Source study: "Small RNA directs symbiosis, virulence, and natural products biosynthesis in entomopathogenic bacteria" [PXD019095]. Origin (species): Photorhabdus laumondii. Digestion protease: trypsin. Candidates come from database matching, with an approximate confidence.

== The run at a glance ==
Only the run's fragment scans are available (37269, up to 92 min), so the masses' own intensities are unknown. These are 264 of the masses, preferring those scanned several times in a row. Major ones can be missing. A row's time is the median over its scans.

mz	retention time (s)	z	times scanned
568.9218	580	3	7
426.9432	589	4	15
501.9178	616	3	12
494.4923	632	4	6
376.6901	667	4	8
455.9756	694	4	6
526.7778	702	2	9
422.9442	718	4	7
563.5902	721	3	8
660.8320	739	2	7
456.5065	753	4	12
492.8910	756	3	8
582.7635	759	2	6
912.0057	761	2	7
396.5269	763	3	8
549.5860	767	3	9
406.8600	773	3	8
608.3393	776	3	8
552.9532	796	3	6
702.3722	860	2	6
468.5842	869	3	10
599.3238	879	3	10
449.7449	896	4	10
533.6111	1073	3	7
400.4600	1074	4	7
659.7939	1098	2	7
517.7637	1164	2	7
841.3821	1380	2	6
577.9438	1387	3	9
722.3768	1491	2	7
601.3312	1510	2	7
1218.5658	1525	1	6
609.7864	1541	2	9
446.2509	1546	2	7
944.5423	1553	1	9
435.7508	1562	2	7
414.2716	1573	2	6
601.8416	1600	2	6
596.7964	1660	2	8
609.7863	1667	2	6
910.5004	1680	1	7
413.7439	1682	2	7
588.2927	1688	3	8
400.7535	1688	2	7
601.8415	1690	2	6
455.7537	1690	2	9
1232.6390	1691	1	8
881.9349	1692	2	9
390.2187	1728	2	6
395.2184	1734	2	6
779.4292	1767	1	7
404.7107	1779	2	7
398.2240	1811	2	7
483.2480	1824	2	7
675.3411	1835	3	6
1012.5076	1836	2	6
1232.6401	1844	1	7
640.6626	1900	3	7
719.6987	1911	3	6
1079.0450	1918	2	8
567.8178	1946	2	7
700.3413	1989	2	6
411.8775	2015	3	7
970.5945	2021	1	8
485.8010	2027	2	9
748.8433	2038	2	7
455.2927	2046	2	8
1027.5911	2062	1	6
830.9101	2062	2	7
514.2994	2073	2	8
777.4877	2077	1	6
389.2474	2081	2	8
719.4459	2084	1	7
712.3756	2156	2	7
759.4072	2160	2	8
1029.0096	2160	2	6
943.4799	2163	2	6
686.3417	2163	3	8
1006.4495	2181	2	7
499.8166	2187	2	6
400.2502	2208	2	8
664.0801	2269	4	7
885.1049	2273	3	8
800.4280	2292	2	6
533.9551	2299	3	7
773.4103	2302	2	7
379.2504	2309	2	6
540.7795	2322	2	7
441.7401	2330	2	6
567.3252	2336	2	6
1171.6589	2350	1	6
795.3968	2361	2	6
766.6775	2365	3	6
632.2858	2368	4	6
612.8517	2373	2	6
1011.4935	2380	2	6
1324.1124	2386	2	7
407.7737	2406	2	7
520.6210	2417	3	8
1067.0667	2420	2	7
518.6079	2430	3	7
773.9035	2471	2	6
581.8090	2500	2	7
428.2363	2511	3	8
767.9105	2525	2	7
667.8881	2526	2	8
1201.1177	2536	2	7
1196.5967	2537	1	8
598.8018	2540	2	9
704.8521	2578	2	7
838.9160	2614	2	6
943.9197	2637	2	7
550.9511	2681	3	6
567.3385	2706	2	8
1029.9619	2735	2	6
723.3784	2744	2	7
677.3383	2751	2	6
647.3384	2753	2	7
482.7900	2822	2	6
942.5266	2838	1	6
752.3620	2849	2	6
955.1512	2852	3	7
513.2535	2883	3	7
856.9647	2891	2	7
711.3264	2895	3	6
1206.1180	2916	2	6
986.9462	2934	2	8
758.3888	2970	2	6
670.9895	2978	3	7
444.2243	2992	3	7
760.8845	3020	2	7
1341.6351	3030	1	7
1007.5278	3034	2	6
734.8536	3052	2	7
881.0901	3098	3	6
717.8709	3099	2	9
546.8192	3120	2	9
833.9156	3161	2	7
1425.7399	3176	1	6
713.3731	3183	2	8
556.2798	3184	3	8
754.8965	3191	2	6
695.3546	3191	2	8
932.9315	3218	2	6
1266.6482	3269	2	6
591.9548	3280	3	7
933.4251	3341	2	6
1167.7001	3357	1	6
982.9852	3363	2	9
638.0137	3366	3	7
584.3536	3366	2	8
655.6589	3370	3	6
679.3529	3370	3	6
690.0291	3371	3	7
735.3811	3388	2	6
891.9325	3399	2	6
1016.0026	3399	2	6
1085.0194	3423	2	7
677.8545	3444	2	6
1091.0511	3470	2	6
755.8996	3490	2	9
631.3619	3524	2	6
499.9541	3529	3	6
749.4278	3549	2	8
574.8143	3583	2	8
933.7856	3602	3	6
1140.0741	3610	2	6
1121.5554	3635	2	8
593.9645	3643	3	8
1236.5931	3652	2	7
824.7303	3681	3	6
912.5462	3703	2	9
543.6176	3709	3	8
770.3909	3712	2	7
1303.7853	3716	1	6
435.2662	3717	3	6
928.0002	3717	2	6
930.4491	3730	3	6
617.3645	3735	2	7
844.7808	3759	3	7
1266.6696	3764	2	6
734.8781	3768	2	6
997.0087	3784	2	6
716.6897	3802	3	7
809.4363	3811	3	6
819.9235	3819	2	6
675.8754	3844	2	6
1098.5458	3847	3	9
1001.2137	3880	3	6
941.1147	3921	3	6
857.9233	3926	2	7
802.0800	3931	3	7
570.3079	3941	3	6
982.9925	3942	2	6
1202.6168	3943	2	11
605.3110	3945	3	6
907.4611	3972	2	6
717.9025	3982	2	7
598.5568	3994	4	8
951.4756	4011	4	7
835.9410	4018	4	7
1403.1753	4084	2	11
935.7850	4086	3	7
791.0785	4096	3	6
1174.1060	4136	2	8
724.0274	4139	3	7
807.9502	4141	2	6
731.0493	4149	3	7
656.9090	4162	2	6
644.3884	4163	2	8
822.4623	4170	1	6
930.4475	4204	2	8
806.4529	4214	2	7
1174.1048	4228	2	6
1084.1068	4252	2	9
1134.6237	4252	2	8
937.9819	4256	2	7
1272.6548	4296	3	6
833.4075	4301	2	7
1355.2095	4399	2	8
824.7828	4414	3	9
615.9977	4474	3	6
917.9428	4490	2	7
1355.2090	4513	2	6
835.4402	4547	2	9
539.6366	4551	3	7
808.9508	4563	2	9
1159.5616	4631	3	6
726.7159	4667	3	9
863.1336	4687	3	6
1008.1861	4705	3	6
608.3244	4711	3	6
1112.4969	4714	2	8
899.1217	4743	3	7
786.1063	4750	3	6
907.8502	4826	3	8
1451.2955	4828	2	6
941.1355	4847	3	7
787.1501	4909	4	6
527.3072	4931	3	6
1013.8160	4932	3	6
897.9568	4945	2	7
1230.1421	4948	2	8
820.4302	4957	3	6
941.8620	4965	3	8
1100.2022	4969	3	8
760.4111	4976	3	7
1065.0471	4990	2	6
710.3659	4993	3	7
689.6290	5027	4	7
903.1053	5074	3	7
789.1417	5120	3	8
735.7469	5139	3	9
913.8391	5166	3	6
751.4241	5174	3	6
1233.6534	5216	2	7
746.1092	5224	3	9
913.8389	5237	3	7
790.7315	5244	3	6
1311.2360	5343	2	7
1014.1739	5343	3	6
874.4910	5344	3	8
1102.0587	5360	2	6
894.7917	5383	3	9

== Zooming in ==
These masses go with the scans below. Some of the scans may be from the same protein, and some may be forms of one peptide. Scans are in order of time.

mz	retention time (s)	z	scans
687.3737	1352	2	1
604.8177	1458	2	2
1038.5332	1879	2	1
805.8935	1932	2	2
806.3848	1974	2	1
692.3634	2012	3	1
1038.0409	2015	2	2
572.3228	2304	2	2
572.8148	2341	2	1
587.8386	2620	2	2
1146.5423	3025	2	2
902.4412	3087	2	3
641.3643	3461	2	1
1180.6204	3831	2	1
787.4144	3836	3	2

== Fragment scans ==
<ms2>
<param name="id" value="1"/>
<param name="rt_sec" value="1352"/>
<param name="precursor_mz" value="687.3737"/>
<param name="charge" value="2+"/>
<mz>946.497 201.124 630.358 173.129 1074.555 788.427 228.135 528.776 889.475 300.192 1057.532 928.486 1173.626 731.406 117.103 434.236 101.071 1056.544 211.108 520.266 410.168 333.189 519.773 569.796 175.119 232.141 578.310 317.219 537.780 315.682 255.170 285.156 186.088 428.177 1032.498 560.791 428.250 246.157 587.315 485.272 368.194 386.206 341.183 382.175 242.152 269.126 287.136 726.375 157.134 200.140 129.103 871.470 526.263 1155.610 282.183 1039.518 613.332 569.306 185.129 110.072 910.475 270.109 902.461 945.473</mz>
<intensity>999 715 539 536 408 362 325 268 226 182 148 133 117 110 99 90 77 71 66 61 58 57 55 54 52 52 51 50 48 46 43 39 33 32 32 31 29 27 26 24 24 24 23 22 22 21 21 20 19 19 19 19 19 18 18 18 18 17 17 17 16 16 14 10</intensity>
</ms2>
Peak assignments:
ion	m/z
y1	175.119
y2	246.157
y3	333.189
y4	434.236
y6	630.358
y7	731.406
y8	788.427
y9	889.475
y10	946.497
y11	1074.555
y11(2+)	537.780
y12	1173.626
y12(2+)	587.315
b2	201.124
b3	300.192
b4	428.250
b5	485.272
y6-17	613.332
y8-17(2+)	386.206
y9-18	871.470
y10-18	928.486
y11-18	1056.544
y11-17	1057.532
y11-18(2+)	528.776
y12-18	1155.610
y12-18(2+)	578.310
b3-18	282.183
b8-18	726.375
a2	173.129
int. QG	186.088
int. VQ-28	200.140
int. VQ	228.135
int. QGT-18	269.126
int. VQG	285.156
int. QGT	287.136
Q immonium	101.071
Putative IDs: {"SIVQGTGTPVTSAR": "99%"}
Source protein: Outer membrane protein TolC (tolC, A0A6L9JMY8)

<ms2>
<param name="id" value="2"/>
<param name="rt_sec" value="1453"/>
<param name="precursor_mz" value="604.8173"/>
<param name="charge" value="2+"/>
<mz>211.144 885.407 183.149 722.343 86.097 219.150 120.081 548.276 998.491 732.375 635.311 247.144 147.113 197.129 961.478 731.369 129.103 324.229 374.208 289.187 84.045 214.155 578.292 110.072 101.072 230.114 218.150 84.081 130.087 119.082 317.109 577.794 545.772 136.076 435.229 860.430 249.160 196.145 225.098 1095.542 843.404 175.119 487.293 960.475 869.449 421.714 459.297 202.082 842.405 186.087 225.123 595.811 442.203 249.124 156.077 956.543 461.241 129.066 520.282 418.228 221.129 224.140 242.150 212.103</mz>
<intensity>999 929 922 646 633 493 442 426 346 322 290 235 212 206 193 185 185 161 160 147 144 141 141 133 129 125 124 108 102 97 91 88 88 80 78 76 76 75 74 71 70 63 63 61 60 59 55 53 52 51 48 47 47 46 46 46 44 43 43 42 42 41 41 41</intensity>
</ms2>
Peak assignments:
ion	m/z
y1	175.119
y6	578.292
y7	635.311
y8	722.343
y9	885.407
y10	998.491
y11	1095.542
y11(2+)	548.276
b2	211.144
b3	324.229
b4	487.293
a2	183.149
a4	459.297
precursor-18(2+)	595.811
int. GA-28	101.072
int. GA	129.066
int. GGA	186.087
int. SGG	202.082
int. GAT-18	212.103
int. GAT	230.114
int. PIY	374.208
int. PIYS	461.241
L/I immonium	86.097
Y immonium	136.076
Putative IDs: {"LPIYSGGATSSR": "99%"}
Source protein: Outer membrane protein TolC (tolC, A0A6L9JMY8)

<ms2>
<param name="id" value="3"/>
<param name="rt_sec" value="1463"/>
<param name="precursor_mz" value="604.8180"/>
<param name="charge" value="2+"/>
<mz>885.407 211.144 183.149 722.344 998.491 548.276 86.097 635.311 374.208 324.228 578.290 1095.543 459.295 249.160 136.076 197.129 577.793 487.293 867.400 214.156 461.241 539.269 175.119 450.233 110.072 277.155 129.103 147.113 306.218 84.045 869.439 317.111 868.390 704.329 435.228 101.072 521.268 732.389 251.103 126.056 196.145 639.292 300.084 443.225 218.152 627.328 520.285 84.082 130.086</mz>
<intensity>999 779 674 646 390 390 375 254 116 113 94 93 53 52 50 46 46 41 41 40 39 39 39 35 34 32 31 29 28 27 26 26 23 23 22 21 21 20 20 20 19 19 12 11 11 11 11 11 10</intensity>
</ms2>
The same precursor as scan 2 and at about the same time. Recurring here: scan 2's y1, y6, y7, y8, y9, y10, y11 and y11(2+).
Peak assignments:
ion	m/z
y1	175.119
y4	450.233
y5	521.268
y6	578.290
y7	635.311
y8	722.344
y9	885.407
y10	998.491
y11	1095.543
y11(2+)	548.276
b2	211.144
b3	324.228
b4	487.293
y8-18	704.329
y9-18	867.400
y11-18(2+)	539.269
b3-18	306.218
a2	183.149
a4	459.295
int. IY-28	249.160
int. YS	251.103
int. IY	277.155
int. PIY	374.208
int. PIYS	461.241
L/I immonium	86.097
Y immonium	136.076
y9-18 13C	868.390
Putative IDs: {"LPIYSGGATSSR": "99%"}
Source protein: Outer membrane protein TolC (tolC, A0A6L9JMY8)

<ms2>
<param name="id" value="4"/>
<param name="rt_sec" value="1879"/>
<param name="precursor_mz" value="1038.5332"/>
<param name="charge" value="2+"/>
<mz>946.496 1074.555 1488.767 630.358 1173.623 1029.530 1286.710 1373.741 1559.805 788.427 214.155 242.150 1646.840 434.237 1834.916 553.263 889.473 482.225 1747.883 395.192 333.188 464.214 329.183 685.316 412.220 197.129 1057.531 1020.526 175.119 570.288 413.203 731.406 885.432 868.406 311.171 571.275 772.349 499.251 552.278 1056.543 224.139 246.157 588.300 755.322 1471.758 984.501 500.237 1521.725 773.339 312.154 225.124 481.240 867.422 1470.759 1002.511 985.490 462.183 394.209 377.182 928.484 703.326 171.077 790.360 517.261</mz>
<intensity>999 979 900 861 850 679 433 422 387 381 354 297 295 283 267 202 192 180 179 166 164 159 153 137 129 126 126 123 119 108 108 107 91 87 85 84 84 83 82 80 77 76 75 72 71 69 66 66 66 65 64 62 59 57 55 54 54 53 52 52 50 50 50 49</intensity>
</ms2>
Relative to scan 1, this peptide measures about 702.32 Da heavier. Shared peaks include scan 1's y4, y6, y7, y8, y9, y10, y11 and y12. Moved by the same mass: that scan's b3 to 1002.511 (b10 here).
Peak assignments:
ion	m/z
y1	175.119
y2	246.157
y3	333.188
y4	434.237
y6	630.358
y7	731.406
y8	788.427
y9	889.473
y10	946.496
y11	1074.555
y12	1173.623
y13	1286.710
y14	1373.741
y15	1488.767
y16	1559.805
y17	1646.840
y18	1747.883
y19	1834.916
b2	242.150
b3	329.183
b5	517.261
b6	588.300
b7	703.326
b8	790.360
b10	1002.511
y10-18	928.484
y11-18	1056.543
y11-17	1057.531
y15-18	1470.759
b2-18	224.139
b2-17	225.124
b3-18	311.171
b3-17	312.154
b4-18	412.220
b4-17	413.203
b5-18	499.251
b5-17	500.237
b6-18	570.288
b6-17	571.275
b7-18	685.316
b8-18	772.349
b8-17	773.339
b9-18	885.432
b10-18	984.501
b10-17	985.490
a2	214.155
precursor-18(2+)	1029.530
int. PV	197.129
y15-18 13C	1471.758
Putative IDs: {"QLSTSAN(deam)SIVQGTGTPVTSAR": "99%"}
Source protein: Outer membrane protein TolC (tolC, A0A6L9JMY8)

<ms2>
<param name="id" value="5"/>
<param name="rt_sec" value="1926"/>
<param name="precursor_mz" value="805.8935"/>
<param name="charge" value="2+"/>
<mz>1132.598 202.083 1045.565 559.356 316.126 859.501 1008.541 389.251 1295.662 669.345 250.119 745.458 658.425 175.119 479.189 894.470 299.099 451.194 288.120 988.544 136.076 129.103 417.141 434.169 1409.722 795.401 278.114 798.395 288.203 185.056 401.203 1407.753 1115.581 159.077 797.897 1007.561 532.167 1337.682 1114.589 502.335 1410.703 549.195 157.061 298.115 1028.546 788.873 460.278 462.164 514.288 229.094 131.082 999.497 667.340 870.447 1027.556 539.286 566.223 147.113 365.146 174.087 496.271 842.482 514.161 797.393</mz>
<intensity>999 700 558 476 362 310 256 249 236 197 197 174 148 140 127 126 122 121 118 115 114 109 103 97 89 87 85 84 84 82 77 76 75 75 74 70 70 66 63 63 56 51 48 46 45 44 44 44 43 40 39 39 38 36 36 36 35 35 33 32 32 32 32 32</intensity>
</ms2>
Peak assignments:
ion	m/z
y1	175.119
y2	288.203
y3	389.251
y4	502.335
y5	559.356
y6	658.425
y7	745.458
y8	859.501
y9	988.544
y10	1045.565
y11	1132.598
y12	1295.662
b2	202.083
b3	316.126
b4	479.189
b5	566.223
y8-17	842.482
y10-18	1027.556
y10-17	1028.546
y11-18	1114.589
y11-17	1115.581
b2-17	185.056
b3-18	298.115
b3-17	299.099
b4-17	462.164
b5-17	549.195
a2	174.087
a4	451.194
int. NN	229.094
int. NY-28	250.119
int. NY	278.114
int. NYS	365.146
Y immonium	136.076
Putative IDs: {"SNNYSGENSVGLTLR": "99%"}
Source protein: Outer membrane protein TolC (tolC, A0A6L9JMY8)

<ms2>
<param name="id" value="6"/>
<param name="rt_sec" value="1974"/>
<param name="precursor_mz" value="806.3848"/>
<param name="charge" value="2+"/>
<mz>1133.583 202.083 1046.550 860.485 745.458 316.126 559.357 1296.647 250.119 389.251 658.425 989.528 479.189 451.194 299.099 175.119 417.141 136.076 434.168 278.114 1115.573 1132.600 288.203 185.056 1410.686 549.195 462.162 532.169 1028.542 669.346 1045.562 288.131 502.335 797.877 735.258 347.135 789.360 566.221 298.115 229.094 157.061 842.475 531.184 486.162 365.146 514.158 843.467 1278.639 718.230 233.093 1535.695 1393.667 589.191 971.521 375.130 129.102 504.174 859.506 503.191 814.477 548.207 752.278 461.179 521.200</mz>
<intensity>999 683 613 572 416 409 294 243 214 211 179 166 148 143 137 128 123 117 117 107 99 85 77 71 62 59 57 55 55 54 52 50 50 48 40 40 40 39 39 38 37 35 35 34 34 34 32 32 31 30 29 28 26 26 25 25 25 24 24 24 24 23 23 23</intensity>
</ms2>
Relative to scan 5, this peptide measures about 0.98 Da heavier. Recurring here: scan 5's b5, y1, y2, y3, y4, y5, y6 and y7. Shifted by that mass: that scan's y8 to 860.485, y9 to 989.528, y10 to 1046.550, y11 to 1133.583, y12 to 1296.647.
Peak assignments:
ion	m/z
y1	175.119
y2	288.203
y3	389.251
y4	502.335
y5	559.357
y6	658.425
y7	745.458
y8	860.485
y9	989.528
y10	1046.550
y11	1133.583
y12	1296.647
y13	1410.686
b2	202.083
b3	316.126
b4	479.189
b5	566.221
y8-18	842.475
y9-18	971.521
y10-18	1028.542
y11-18	1115.573
y12-18	1278.639
y13-17	1393.667
b2-17	185.056
b3-18	298.115
b3-17	299.099
b4-18	461.179
b4-17	462.162
b5-18	548.207
b5-17	549.195
b7-17	735.258
a3	288.131
a4	451.194
precursor-17(2+)	797.877
int. NN	229.094
int. NY-28	250.119
int. NY	278.114
int. NYS-18	347.135
int. NYS	365.146
Y immonium	136.076
y8-18 13C	843.467
Putative IDs: {"SNNYSGEN(deam)SVGLTLR": "99%"}
Source protein: Outer membrane protein TolC (tolC, A0A6L9JMY8)

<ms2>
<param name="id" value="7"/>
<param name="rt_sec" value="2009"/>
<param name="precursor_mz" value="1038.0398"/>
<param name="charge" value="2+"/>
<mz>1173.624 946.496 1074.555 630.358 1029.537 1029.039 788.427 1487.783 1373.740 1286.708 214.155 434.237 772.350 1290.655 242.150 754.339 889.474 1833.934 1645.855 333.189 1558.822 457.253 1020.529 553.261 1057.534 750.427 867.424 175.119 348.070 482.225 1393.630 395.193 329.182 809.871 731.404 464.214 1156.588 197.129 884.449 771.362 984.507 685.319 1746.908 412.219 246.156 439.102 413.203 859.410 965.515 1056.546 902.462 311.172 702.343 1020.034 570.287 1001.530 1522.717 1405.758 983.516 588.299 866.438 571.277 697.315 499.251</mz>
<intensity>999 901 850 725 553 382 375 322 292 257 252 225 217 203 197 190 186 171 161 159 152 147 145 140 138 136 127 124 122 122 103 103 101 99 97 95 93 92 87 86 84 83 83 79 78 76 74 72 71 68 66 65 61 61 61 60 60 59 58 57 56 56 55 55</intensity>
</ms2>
Compared with scan 4, the neutral mass is about 0.99 Da lighter. The peaks in common include that scan's y7, y8, y9, y10, y11, y12, y13 and y14. Moved by the same mass: that scan's b7 to 702.343, b10 to 1001.530, y15 to 1487.783, y16 to 1558.822, y17 to 1645.855.
Peak assignments:
ion	m/z
y1	175.119
y2	246.156
y3	333.189
y4	434.237
y6	630.358
y7	731.404
y8	788.427
y9	889.474
y10	946.496
y11	1074.555
y12	1173.624
y13	1286.708
y14	1373.740
y15	1487.783
y16	1558.822
y17	1645.855
y18	1746.908
y19	1833.934
b2	242.150
b3	329.182
b6	588.299
b7	702.343
b9	902.462
b10	1001.530
y11-18	1056.546
y11-17	1057.534
y12-17	1156.588
b3-18	311.172
b4-18	412.219
b4-17	413.203
b5-18	499.251
b6-18	570.287
b6-17	571.277
b7-17	685.319
b8-18	771.362
b8-17	772.350
b9-18	884.449
b10-18	983.516
b10-17	984.507
a2	214.155
precursor-18(2+)	1029.039
precursor-17(2+)	1029.537
int. PV	197.129
Putative IDs: {"QLSTSANSIVQGTGTPVTSAR": "99%"}
Source protein: Outer membrane protein TolC (tolC, A0A6L9JMY8)

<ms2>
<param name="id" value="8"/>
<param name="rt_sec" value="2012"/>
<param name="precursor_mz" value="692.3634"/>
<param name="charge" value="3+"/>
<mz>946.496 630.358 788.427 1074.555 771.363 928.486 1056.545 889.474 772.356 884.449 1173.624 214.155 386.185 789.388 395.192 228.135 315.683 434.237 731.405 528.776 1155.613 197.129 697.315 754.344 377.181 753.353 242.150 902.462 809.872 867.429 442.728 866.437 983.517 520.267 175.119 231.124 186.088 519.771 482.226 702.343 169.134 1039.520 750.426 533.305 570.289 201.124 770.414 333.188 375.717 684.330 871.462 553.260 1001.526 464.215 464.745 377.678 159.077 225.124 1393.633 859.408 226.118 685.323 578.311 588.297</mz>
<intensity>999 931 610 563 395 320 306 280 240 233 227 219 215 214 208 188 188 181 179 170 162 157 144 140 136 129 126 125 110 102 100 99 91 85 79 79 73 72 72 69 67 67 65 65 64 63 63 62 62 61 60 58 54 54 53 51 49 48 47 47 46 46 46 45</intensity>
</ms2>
Same neutral mass as scan 7, at another charge and at about the same time. Shared peaks include scan 7's y4, y6, y7, y8, y9, y10, y11 and y12.
Peak assignments:
ion	m/z
y1	175.119
y3	333.188
y4	434.237
y5	533.305
y6	630.358
y6(2+)	315.683
y7	731.405
y8	788.427
y9	889.474
y10	946.496
y11	1074.555
y12	1173.624
b2	242.150
b6	588.297
b7	702.343
b9	902.462
b10	1001.526
y8-18	770.414
y9-18	871.462
y10-18	928.486
y10-18(2+)	464.745
y11-18	1056.545
y11-18(2+)	528.776
y12-18	1155.613
y12-18(2+)	578.311
b2-17	225.124
b6-18	570.289
b7-18	684.330
b8-18	771.363
b8-17	772.356
b9-18	884.449
b10-18	983.517
a2	214.155
int. SA	159.077
int. PV-28	169.134
int. AN	186.088
int. PV	197.129
int. LS	201.124
int. VQ	228.135
b7-18 13C	685.323
Putative IDs: {"QLSTSANSIVQGTGTPVTSAR": "99%"}
Source protein: Outer membrane protein TolC (tolC, A0A6L9JMY8)

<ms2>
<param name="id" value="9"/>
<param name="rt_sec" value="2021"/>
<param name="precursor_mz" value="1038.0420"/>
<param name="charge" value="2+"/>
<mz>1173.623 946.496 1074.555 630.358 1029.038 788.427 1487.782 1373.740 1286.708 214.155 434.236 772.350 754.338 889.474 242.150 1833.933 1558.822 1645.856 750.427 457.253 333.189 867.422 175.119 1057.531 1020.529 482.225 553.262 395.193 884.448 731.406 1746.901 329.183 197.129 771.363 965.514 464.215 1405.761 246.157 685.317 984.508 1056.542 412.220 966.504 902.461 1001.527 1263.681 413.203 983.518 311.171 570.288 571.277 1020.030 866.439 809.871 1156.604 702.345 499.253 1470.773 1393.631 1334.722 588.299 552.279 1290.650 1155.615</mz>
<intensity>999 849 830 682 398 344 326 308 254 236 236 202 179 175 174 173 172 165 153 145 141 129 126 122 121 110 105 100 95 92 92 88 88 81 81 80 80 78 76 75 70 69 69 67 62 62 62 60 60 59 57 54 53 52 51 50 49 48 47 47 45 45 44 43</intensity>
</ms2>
The same neutral mass as scan 8, at another charge and at about the same time. Recurring here: that scan's y4, y6, y7, y8, y9, y10, y11 and y12.
Peak assignments:
ion	m/z
y1	175.119
y2	246.157
y3	333.189
y4	434.236
y6	630.358
y7	731.406
y8	788.427
y9	889.474
y10	946.496
y11	1074.555
y12	1173.623
y13	1286.708
y14	1373.740
y15	1487.782
y16	1558.822
y17	1645.856
y18	1746.901
y19	1833.933
b2	242.150
b3	329.183
b6	588.299
b7	702.345
b9	902.461
b10	1001.527
y11-18	1056.542
y11-17	1057.531
y12-18	1155.615
y12-17	1156.604
b3-18	311.171
b4-18	412.220
b4-17	413.203
b5-18	499.253
b6-18	570.288
b6-17	571.277
b7-17	685.317
b8-18	771.363
b8-17	772.350
b9-18	884.448
b10-18	983.518
b10-17	984.508
a2	214.155
precursor-18(2+)	1029.038
int. PV	197.129
Putative IDs: {"QLSTSANSIVQGTGTPVTSAR": "99%"}
Source protein: Outer membrane protein TolC (tolC, A0A6L9JMY8)

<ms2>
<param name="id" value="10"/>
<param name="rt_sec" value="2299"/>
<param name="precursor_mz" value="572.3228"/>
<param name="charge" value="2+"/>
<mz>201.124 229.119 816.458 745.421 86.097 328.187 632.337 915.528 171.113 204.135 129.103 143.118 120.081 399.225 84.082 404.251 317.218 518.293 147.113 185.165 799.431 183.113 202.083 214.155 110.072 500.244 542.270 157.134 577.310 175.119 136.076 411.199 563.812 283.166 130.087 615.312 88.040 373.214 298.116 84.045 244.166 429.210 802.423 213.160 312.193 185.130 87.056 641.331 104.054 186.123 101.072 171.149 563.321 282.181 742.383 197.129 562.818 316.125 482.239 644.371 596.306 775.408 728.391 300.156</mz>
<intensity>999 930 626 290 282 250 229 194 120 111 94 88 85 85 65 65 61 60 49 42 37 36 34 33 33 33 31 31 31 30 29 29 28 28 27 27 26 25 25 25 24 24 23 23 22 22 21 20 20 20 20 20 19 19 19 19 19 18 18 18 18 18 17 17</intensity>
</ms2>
Peak assignments:
ion	m/z
y1	147.113
y2	204.135
y3	317.218
y4	404.251
y5	518.293
y6	632.337
y7	745.421
y7(2+)	373.214
y8	816.458
y9	915.528
b2	229.119
b3	328.187
b4	399.225
y1-18	129.103
y1-17	130.087
y2-18	186.123
y6-17	615.312
y7-17	728.391
y8-17	799.431
a1	88.040
a2	201.124
precursor-18(2+)	563.321
precursor-17(2+)	563.812
int. VA-28	143.118
int. AL-28	157.134
int. VA	171.113
int. AL	185.130
int. LV-28	185.165
int. NS	202.083
int. LV	213.160
int. NNS-18	298.116
int. NNS	316.125
int. LNNS	429.210
K-17 immonium	84.082
L/I immonium	86.097
N immonium	87.056
Putative IDs: {"DLVALNNSLGK": "99%"}
Source protein: Outer membrane protein TolC (tolC, A0A6L9JMY8)

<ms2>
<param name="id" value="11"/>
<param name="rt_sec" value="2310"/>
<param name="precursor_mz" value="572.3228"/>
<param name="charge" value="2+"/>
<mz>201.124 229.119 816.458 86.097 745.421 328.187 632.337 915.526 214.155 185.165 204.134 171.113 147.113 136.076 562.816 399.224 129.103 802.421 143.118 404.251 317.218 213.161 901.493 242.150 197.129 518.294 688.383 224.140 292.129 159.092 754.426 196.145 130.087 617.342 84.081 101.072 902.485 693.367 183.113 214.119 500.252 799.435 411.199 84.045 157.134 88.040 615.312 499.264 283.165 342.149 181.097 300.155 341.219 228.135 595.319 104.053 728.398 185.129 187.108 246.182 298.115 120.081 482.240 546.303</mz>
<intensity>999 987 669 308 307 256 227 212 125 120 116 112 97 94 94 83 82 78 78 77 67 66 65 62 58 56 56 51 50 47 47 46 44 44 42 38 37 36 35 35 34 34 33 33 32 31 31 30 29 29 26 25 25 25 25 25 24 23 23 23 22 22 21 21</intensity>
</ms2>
The same precursor as scan 10 and at about the same time. The peaks in common include scan 10's y2, y3, y4, y5, y6, y7, y8 and y9.
Peak assignments:
ion	m/z
y1	147.113
y2	204.134
y3	317.218
y4	404.251
y5	518.294
y6	632.337
y7	745.421
y8	816.458
y9	915.526
b2	229.119
b3	328.187
b4	399.224
y1-18	129.103
y1-17	130.087
y2-17	187.108
y6-17	615.312
y7-17	728.398
y8-17	799.435
a1	88.040
a2	201.124
int. VA-28	143.118
int. AL-28	157.134
int. VA	171.113
int. AL	185.129
int. LV-28	185.165
int. LV	213.161
int. LN	228.135
K-17 immonium	84.081
L/I immonium	86.097
Putative IDs: {"DLVALNNSLGK": "99%"}
Source protein: Outer membrane protein TolC (tolC, A0A6L9JMY8)

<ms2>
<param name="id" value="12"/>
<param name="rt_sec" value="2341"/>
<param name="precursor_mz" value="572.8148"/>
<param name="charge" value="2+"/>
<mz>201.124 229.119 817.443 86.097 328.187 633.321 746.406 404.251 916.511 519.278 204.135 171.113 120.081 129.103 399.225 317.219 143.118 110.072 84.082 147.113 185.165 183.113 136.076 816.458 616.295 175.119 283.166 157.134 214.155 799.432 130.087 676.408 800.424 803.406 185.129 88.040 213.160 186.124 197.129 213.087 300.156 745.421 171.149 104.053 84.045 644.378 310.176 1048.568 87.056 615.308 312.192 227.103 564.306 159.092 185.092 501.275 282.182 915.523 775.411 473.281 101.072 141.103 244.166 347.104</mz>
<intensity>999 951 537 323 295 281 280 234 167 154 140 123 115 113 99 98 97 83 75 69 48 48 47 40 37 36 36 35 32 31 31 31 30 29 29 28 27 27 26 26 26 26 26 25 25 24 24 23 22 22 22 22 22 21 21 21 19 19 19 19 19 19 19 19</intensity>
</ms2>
Relative to scan 10, this peptide measures about 0.98 Da heavier. Shared peaks include scan 10's b2, b3, b4, y1, y2, y3 and y4. Shifted by that mass: scan 10's y5 to 519.278, y6 to 633.321, y7 to 746.406, y8 to 817.443, y9 to 916.511.
Peak assignments:
ion	m/z
y1	147.113
y2	204.135
y3	317.219
y4	404.251
y5	519.278
y6	633.321
y7	746.406
y8	817.443
y9	916.511
b2	229.119
b3	328.187
b4	399.225
y1-18	129.103
y1-17	130.087
y2-18	186.124
y6-18	615.308
y6-17	616.295
y8-18	799.432
y8-17	800.424
b3-18	310.176
a1	88.040
a2	201.124
precursor-17(2+)	564.306
int. VA-28	143.118
int. AL-28	157.134
int. VA	171.113
int. AL	185.129
int. LV-28	185.165
int. LV	213.160
K-17 immonium	84.082
L/I immonium	86.097
N immonium	87.056
Putative IDs: {"DLVALNN(deam)SLGK": "95%"}
Source protein: Outer membrane protein TolC (tolC, A0A6L9JMY8)

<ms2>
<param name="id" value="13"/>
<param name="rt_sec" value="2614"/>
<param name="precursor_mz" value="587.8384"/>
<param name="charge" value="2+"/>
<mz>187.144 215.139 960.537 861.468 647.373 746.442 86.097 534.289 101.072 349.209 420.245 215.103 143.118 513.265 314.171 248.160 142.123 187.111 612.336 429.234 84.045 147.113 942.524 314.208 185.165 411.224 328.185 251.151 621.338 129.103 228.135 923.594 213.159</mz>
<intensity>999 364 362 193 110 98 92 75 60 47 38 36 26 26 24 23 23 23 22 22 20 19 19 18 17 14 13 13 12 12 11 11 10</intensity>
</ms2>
Peak assignments:
ion	m/z
y1	147.113
y2	248.160
y3	349.209
y4	420.245
y5	534.289
y6	647.373
y7	746.442
y8	861.468
y9	960.537
b2	215.139
b3	314.208
b4	429.234
y1-18	129.103
y9-18	942.524
b4-18	411.224
a2	187.144
int. IV-28	185.165
int. VD-28	187.111
int. IV	213.159
int. VD	215.103
int. LN	228.135
int. VDV	314.171
int. IVD	328.185
L/I immonium	86.097
Putative IDs: {"TIVDVLNATTK": "99%"}
Source protein: Outer membrane protein TolC (tolC, A0A6L9JMY8)

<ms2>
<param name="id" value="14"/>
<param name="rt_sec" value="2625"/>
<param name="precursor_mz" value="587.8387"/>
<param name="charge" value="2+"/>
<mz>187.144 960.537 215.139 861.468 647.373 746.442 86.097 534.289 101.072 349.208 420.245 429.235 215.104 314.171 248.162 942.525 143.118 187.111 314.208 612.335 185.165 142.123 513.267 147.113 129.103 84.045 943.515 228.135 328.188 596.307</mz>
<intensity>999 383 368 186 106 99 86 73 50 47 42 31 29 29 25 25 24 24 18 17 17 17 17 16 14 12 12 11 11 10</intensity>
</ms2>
The same precursor as scan 13 and at about the same time. Shared peaks include scan 13's y2, y3, y4, y5, y6, y7, y8 and y9.
Peak assignments:
ion	m/z
y1	147.113
y2	248.162
y3	349.208
y4	420.245
y5	534.289
y6	647.373
y7	746.442
y8	861.468
y9	960.537
b2	215.139
b3	314.208
b4	429.235
y1-18	129.103
y9-18	942.525
y9-17	943.515
a2	187.144
int. VD-28	187.111
int. VD	215.104
int. LN	228.135
int. VDV	314.171
int. IVD	328.188
L/I immonium	86.097
Putative IDs: {"TIVDVLNATTK": "99%"}
Source protein: Outer membrane protein TolC (tolC, A0A6L9JMY8)

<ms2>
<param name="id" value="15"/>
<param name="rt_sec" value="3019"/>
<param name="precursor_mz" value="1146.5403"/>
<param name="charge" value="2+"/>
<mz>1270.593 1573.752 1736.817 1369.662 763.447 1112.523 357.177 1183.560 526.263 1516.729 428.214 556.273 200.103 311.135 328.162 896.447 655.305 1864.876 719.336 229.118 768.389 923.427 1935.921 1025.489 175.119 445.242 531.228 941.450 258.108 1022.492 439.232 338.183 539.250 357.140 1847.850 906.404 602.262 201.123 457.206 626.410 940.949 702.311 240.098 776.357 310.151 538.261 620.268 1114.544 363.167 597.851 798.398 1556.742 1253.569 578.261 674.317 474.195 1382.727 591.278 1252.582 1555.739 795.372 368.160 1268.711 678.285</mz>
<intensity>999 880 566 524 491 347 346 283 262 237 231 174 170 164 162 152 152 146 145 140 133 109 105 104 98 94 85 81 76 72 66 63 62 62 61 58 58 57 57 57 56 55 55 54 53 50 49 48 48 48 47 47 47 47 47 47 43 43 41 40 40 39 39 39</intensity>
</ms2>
Peak assignments:
ion	m/z
y1	175.119
y2	338.183
y3	439.232
y4	526.263
y5	655.305
y6	768.389
y7	896.447
y8	1025.489
y9	1112.523
y10	1183.560
y11	1270.593
y12	1369.662
y13	1516.729
y14	1573.752
y15	1736.817
y16	1864.876
y17	1935.921
b2	229.118
b3	357.177
b4	428.214
b5	556.273
b6	719.336
b7	776.357
b8	923.427
b9	1022.492
y11-18	1252.582
y11-17	1253.569
y14-18	1555.739
y16-17	1847.850
b5-18	538.261
b5-17	539.250
b6-17	702.311
b8-17	906.404
a2	201.123
int. QA	200.103
int. EQ-18	240.098
int. EQ	258.108
int. QAQ	328.162
int. AQY	363.167
int. YGF	368.160
int. EQAQ	457.206
y14-18 13C	1556.742
Putative IDs: {"VEQAQYGFVSASEQLESTYR": "99%"}
Source protein: Outer membrane protein TolC (tolC, A0A6L9JMY8)

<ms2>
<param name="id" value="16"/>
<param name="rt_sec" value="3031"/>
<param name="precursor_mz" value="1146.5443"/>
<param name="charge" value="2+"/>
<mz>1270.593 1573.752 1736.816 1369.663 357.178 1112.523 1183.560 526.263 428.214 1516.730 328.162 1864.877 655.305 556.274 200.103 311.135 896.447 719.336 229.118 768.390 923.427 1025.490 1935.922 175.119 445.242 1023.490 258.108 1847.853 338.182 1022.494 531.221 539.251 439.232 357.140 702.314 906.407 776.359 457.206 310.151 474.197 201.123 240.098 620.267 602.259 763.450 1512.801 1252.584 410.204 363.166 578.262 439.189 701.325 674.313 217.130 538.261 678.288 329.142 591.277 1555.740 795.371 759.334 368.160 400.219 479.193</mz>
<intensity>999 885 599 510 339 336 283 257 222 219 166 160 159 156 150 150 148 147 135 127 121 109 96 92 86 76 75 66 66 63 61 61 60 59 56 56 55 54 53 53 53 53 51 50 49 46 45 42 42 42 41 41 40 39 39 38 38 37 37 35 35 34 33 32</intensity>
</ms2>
The same precursor as scan 15 and at about the same time. Recurring here: scan 15's y10, y11, y12, y13, y14, y15, y16 and y17.
Peak assignments:
ion	m/z
y1	175.119
y2	338.182
y3	439.232
y4	526.263
y5	655.305
y6	768.390
y7	896.447
y8	1025.490
y9	1112.523
y10	1183.560
y11	1270.593
y12	1369.663
y13	1516.730
y14	1573.752
y15	1736.816
y16	1864.877
y17	1935.922
b2	229.118
b3	357.178
b4	428.214
b5	556.274
b6	719.336
b7	776.359
b8	923.427
b9	1022.494
y11-18	1252.584
y14-18	1555.740
y16-17	1847.853
y18-18(2+)	1023.490
b4-18	410.204
b5-18	538.261
b5-17	539.251
b6-18	701.325
b6-17	702.314
b7-17	759.334
b8-17	906.407
a2	201.123
a4	400.219
int. QA	200.103
int. EQ-18	240.098
int. EQ	258.108
int. EQA-18	311.135
int. QAQ	328.162
int. EQA	329.142
int. AQY	363.166
int. YGF	368.160
int. EQAQ	457.206
Putative IDs: {"VEQAQYGFVSASEQLESTYR": "99%"}
Source protein: Outer membrane protein TolC (tolC, A0A6L9JMY8)

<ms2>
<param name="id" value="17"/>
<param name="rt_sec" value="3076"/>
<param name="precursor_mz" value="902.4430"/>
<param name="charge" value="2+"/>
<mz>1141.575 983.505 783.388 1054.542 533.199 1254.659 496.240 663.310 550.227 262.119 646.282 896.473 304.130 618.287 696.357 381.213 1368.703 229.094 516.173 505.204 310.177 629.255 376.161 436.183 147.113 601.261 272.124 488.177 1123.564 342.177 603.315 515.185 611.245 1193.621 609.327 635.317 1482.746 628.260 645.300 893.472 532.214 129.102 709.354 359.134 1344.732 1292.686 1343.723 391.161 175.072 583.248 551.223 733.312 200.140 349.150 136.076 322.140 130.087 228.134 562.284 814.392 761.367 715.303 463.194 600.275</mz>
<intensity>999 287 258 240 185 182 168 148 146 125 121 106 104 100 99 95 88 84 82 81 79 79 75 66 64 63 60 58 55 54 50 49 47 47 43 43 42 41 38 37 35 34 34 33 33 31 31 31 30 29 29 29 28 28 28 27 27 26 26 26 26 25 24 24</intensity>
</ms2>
Peak assignments:
ion	m/z
y1	147.113
y2	310.177
y3	381.213
y4	496.240
y5	609.327
y6	696.357
y7	783.388
y8	896.473
y9	983.505
y10	1054.542
y11	1141.575
y12	1254.659
y13	1368.703
y14	1482.746
b2	175.072
b3	322.140
b4	436.183
b5	550.227
b6	663.310
y1-18	129.102
y1-17	130.087
y11-18	1123.564
y11-18(2+)	562.284
b3-18	304.130
b5-18	532.214
b5-17	533.199
b6-18	645.300
b6-17	646.282
b7-17	733.312
a6	635.317
int. NI-28	200.140
int. NI	228.134
int. NN	229.094
int. FN	262.119
int. NNI	342.177
int. SFN	349.150
int. FNN	376.161
int. SFNN	463.194
Y immonium	136.076
b5 13C	551.223
Putative IDs: {"SSFNNISASISSIDAYK": "99%"}
Source protein: Outer membrane protein TolC (tolC, A0A6L9JMY8)

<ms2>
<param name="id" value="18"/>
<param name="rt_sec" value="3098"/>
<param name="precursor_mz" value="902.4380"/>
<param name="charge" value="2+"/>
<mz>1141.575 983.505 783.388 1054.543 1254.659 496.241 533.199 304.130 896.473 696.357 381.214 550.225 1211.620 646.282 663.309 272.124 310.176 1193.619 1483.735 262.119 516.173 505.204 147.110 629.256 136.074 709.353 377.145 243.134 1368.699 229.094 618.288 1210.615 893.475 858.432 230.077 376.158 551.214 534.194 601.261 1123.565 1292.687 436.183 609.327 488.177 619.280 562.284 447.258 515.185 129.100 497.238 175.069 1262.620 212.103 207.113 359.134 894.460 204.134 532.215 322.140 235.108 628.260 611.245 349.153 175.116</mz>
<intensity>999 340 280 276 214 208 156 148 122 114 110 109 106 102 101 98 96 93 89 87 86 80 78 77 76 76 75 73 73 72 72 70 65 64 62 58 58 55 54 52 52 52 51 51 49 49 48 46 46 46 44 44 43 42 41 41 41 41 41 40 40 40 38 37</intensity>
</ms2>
The same precursor as scan 17 and at about the same time. Shared peaks include scan 17's y6, y7, y8, y9, y10, y11, y12 and y13.
Peak assignments:
ion	m/z
y1	147.110
y2	310.176
y3	381.214
y4	496.241
y5	609.327
y6	696.357
y7	783.388
y8	896.473
y9	983.505
y10	1054.543
y11	1141.575
y12	1254.659
y13	1368.699
b2	175.069
b3	322.140
b4	436.183
b5	550.225
b6	663.309
y1-18	129.100
y11-18	1123.565
y11-18(2+)	562.284
b3-18	304.130
b5-18	532.215
b5-17	533.199
b6-17	646.282
int. SF-28	207.113
int. NN	229.094
int. SF	235.108
int. FN	262.119
int. SFN	349.153
int. FNN	376.158
Y immonium	136.074
y4 13C	497.238
b5-17 13C	534.194
Putative IDs: {"SSFNNISASISSIDAYK": "90%"}
Source protein: Outer membrane protein TolC (tolC, A0A6L9JMY8)

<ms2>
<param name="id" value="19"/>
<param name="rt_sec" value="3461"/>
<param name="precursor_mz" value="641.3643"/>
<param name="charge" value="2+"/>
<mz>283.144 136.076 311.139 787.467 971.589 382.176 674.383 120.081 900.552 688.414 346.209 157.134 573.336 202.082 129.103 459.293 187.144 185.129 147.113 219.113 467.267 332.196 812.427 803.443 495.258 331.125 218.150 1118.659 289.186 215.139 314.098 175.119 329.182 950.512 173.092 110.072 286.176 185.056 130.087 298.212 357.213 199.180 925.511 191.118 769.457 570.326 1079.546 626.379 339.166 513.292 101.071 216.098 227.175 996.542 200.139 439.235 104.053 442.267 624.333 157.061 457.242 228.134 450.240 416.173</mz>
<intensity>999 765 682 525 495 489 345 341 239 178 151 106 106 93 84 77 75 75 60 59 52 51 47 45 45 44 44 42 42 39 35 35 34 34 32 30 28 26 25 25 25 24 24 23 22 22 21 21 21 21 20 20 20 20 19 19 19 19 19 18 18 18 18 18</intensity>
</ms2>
Peak assignments:
ion	m/z
y1	147.113
y2	218.150
y3	289.186
y4	346.209
y5	459.293
y6	573.336
y7	674.383
y8	787.467
y9	900.552
y10	971.589
y11	1118.659
b2	311.139
b3	382.176
b4	495.258
y1-18	129.103
y1-17	130.087
y2-18	200.139
y4-17	329.182
y5-17	442.267
y8-18	769.457
a2	283.144
a4	467.267
int. AI-28	157.134
int. AI	185.129
int. LT-28	187.144
int. FA-28	191.118
int. IL-28	199.180
int. LT	215.139
int. TN	216.098
int. FA	219.113
int. IL	227.175
int. NL	228.134
int. AIL	298.212
int. FAI	332.196
F immonium	120.081
Y immonium	136.076
Putative IDs: {"YFAILTNLGAAK": "99%"}
Source protein: Phage tail protein (GPY51_16930, A0A6L9JRZ3)

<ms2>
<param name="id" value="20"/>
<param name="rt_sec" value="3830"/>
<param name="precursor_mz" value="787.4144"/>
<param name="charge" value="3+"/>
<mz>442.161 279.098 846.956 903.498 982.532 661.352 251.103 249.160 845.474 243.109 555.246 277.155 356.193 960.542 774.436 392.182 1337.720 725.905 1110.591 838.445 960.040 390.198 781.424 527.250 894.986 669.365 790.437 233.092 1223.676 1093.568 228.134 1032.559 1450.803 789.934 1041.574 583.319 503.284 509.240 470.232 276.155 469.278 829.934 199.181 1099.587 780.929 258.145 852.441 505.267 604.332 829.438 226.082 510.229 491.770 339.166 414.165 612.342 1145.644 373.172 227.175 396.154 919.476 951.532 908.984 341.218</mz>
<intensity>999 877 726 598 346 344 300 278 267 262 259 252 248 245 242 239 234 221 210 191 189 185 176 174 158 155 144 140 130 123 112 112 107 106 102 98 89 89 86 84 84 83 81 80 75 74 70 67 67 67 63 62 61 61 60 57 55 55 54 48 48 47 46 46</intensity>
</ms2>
Peak assignments:
ion	m/z
y2	276.155
y3	390.198
y4	503.284
y5	604.332
y6	661.352
y7	774.436
y8	845.474
y9	982.532
y9(2+)	491.770
y10	1110.591
y11	1223.676
y11(2+)	612.342
y12	1337.720
y12(2+)	669.365
y13	1450.803
y13(2+)	725.905
y14(2+)	789.934
y15(2+)	846.956
y16(2+)	903.498
y17(2+)	960.040
y18(2+)	1041.574
b2	279.098
b3	442.161
b4	555.246
y2-18	258.145
y3-17	373.172
y10-17	1093.568
y14-18(2+)	780.929
y15-17(2+)	838.445
y16-17(2+)	894.986
y17-17(2+)	951.532
y18-18(2+)	1032.559
a2	251.103
a3	414.165
a4	527.250
int. LI-28	199.181
int. LI	227.175
int. IN	228.134
int. NQ	243.109
int. YL-28	249.160
int. YL	277.155
int. LIN	341.218
int. INQ	356.193
int. DYL	392.182
int. LINQ	469.278
int. NQLN	470.232
int. DYLI	505.267
y14(2+) 13C	790.437
y17(2+) 13C	960.542
Putative IDs: {"YDYLINQLNIQHALGTLNEK": "99%"}
Source protein: Outer membrane protein TolC (tolC, A0A6L9JMY8)

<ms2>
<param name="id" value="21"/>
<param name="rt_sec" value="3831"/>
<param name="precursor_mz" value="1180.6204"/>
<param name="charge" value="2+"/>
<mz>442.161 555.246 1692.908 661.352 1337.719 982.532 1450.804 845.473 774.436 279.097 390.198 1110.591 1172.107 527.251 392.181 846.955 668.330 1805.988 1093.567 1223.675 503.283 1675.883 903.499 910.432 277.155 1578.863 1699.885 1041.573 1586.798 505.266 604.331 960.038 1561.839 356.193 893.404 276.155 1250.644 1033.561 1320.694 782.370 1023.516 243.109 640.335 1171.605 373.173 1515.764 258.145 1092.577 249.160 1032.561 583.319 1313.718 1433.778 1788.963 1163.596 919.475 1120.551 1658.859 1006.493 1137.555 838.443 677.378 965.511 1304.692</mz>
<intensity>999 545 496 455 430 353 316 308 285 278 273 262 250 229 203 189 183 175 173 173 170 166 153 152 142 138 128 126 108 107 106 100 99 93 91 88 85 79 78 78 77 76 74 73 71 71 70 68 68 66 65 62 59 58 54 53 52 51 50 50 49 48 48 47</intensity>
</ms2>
The same neutral mass as scan 20, in a different charge state and at about the same time. Shared peaks include scan 20's y10, y11, y12, y13, y15(2+), y16(2+), y17(2+) and y18(2+).
Peak assignments:
ion	m/z
y2	276.155
y3	390.198
y4	503.283
y5	604.331
y6	661.352
y7	774.436
y8	845.473
y9	982.532
y10	1110.591
y11	1223.675
y12	1337.719
y13	1450.804
y14	1578.863
y15	1692.908
y15(2+)	846.955
y16	1805.988
y16(2+)	903.499
y17(2+)	960.038
y18(2+)	1041.573
b2	279.097
b3	442.161
b4	555.246
b5	668.330
b6	782.370
b7	910.432
b8	1023.516
b9	1137.555
b10	1250.644
b12	1515.764
b13	1586.798
b14	1699.885
y2-18	258.145
y3-17	373.173
y9-17	965.511
y10-18	1092.577
y10-17	1093.567
y12-17	1320.694
y13-17	1433.778
y14-17	1561.839
y15-17	1675.883
y15-17(2+)	838.443
y16-17	1788.963
y18-18(2+)	1032.561
b7-17	893.404
b8-17	1006.493
a4	527.251
a5	640.335
precursor-18(2+)	1171.605
precursor-17(2+)	1172.107
int. NQ	243.109
int. YL-28	249.160
int. YL	277.155
int. INQ	356.193
int. DYL	392.181
int. DYLI	505.266
Putative IDs: {"YDYLINQLNIQHALGTLNEK": "99%"}
Source protein: Outer membrane protein TolC (tolC, A0A6L9JMY8)

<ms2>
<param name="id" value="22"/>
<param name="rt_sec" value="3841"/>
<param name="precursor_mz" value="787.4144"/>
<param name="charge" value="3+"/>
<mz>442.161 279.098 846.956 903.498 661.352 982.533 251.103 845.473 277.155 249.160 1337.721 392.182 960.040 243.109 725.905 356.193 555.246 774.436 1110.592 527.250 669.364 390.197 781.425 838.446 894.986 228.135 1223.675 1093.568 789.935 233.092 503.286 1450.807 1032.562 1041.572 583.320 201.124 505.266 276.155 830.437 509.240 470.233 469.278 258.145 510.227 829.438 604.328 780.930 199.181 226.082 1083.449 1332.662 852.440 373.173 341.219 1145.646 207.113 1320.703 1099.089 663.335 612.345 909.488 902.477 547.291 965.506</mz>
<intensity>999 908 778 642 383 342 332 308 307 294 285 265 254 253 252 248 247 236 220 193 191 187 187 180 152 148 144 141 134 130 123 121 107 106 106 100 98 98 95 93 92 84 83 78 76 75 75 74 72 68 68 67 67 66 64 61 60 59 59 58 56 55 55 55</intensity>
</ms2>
The same precursor as scan 20 and at about the same time. Shared peaks include scan 20's y12(2+), y13, y13(2+), y14(2+), y15(2+), y16(2+), y17(2+) and y18(2+).
Peak assignments:
ion	m/z
y2	276.155
y3	390.197
y4	503.286
y5	604.328
y6	661.352
y7	774.436
y8	845.473
y9	982.533
y10	1110.592
y11	1223.675
y11(2+)	612.345
y12	1337.721
y12(2+)	669.364
y13	1450.807
y13(2+)	725.905
y14(2+)	789.935
y15(2+)	846.956
y16(2+)	903.498
y17(2+)	960.040
y18(2+)	1041.572
y19(2+)	1099.089
b2	279.098
b3	442.161
b4	555.246
y2-18	258.145
y3-17	373.173
y9-17	965.506
y10-17	1093.568
y10-17(2+)	547.291
y12-17	1320.703
y14-18(2+)	780.930
y15-17(2+)	838.446
y16-17(2+)	894.986
y18-18(2+)	1032.562
a2	251.103
a4	527.250
int. IN	228.135
int. NQ	243.109
int. YL-28	249.160
int. YL	277.155
int. LIN	341.219
int. INQ	356.193
int. DYL	392.182
int. LINQ	469.278
int. NQLN	470.233
int. DYLI	505.266
Putative IDs: {"YDYLINQLNIQHALGTLNEK": "99%"}
Source protein: Outer membrane protein TolC (tolC, A0A6L9JMY8)

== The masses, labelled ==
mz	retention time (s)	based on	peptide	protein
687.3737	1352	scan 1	SIVQGTGTPVTSAR	tolC
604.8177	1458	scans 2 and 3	LPIYSGGATSSR	tolC
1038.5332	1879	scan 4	QLSTSAN(deam)SIVQGTGTPVTSAR	tolC
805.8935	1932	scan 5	SNNYSGENSVGLTLR	tolC
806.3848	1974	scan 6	SNNYSGEN(deam)SVGLTLR	tolC
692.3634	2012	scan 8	QLSTSANSIVQGTGTPVTSAR	tolC
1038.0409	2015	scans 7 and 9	QLSTSANSIVQGTGTPVTSAR	tolC
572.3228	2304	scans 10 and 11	DLVALNNSLGK	tolC
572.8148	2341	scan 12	DLVALNN(deam)SLGK	tolC
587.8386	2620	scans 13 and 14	TIVDVLNATTK	tolC
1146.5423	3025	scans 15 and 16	VEQAQYGFVSASEQLESTYR	tolC
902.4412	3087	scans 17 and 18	SSFNNISASISSIDAYK	tolC
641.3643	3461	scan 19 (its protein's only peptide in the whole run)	YFAILTNLGAAK	Phage tail protein (A0A6L9JRZ3) (rests on one peptide)
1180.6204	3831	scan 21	YDYLINQLNIQHALGTLNEK	tolC
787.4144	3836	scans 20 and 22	YDYLINQLNIQHALGTLNEK	tolC

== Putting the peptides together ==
- Scans 1, 2, 3, 4, 5, 6, 7, 8, 9, 10, 11, 12, 13, 14, 15, 16, 17, 18, 20, 21 and 22: 9 peptides of Outer membrane protein TolC (tolC, A0A6L9JMY8). These scans cover residues 289-335, 343-359, 382-392 and 405-456 of its 457 residues.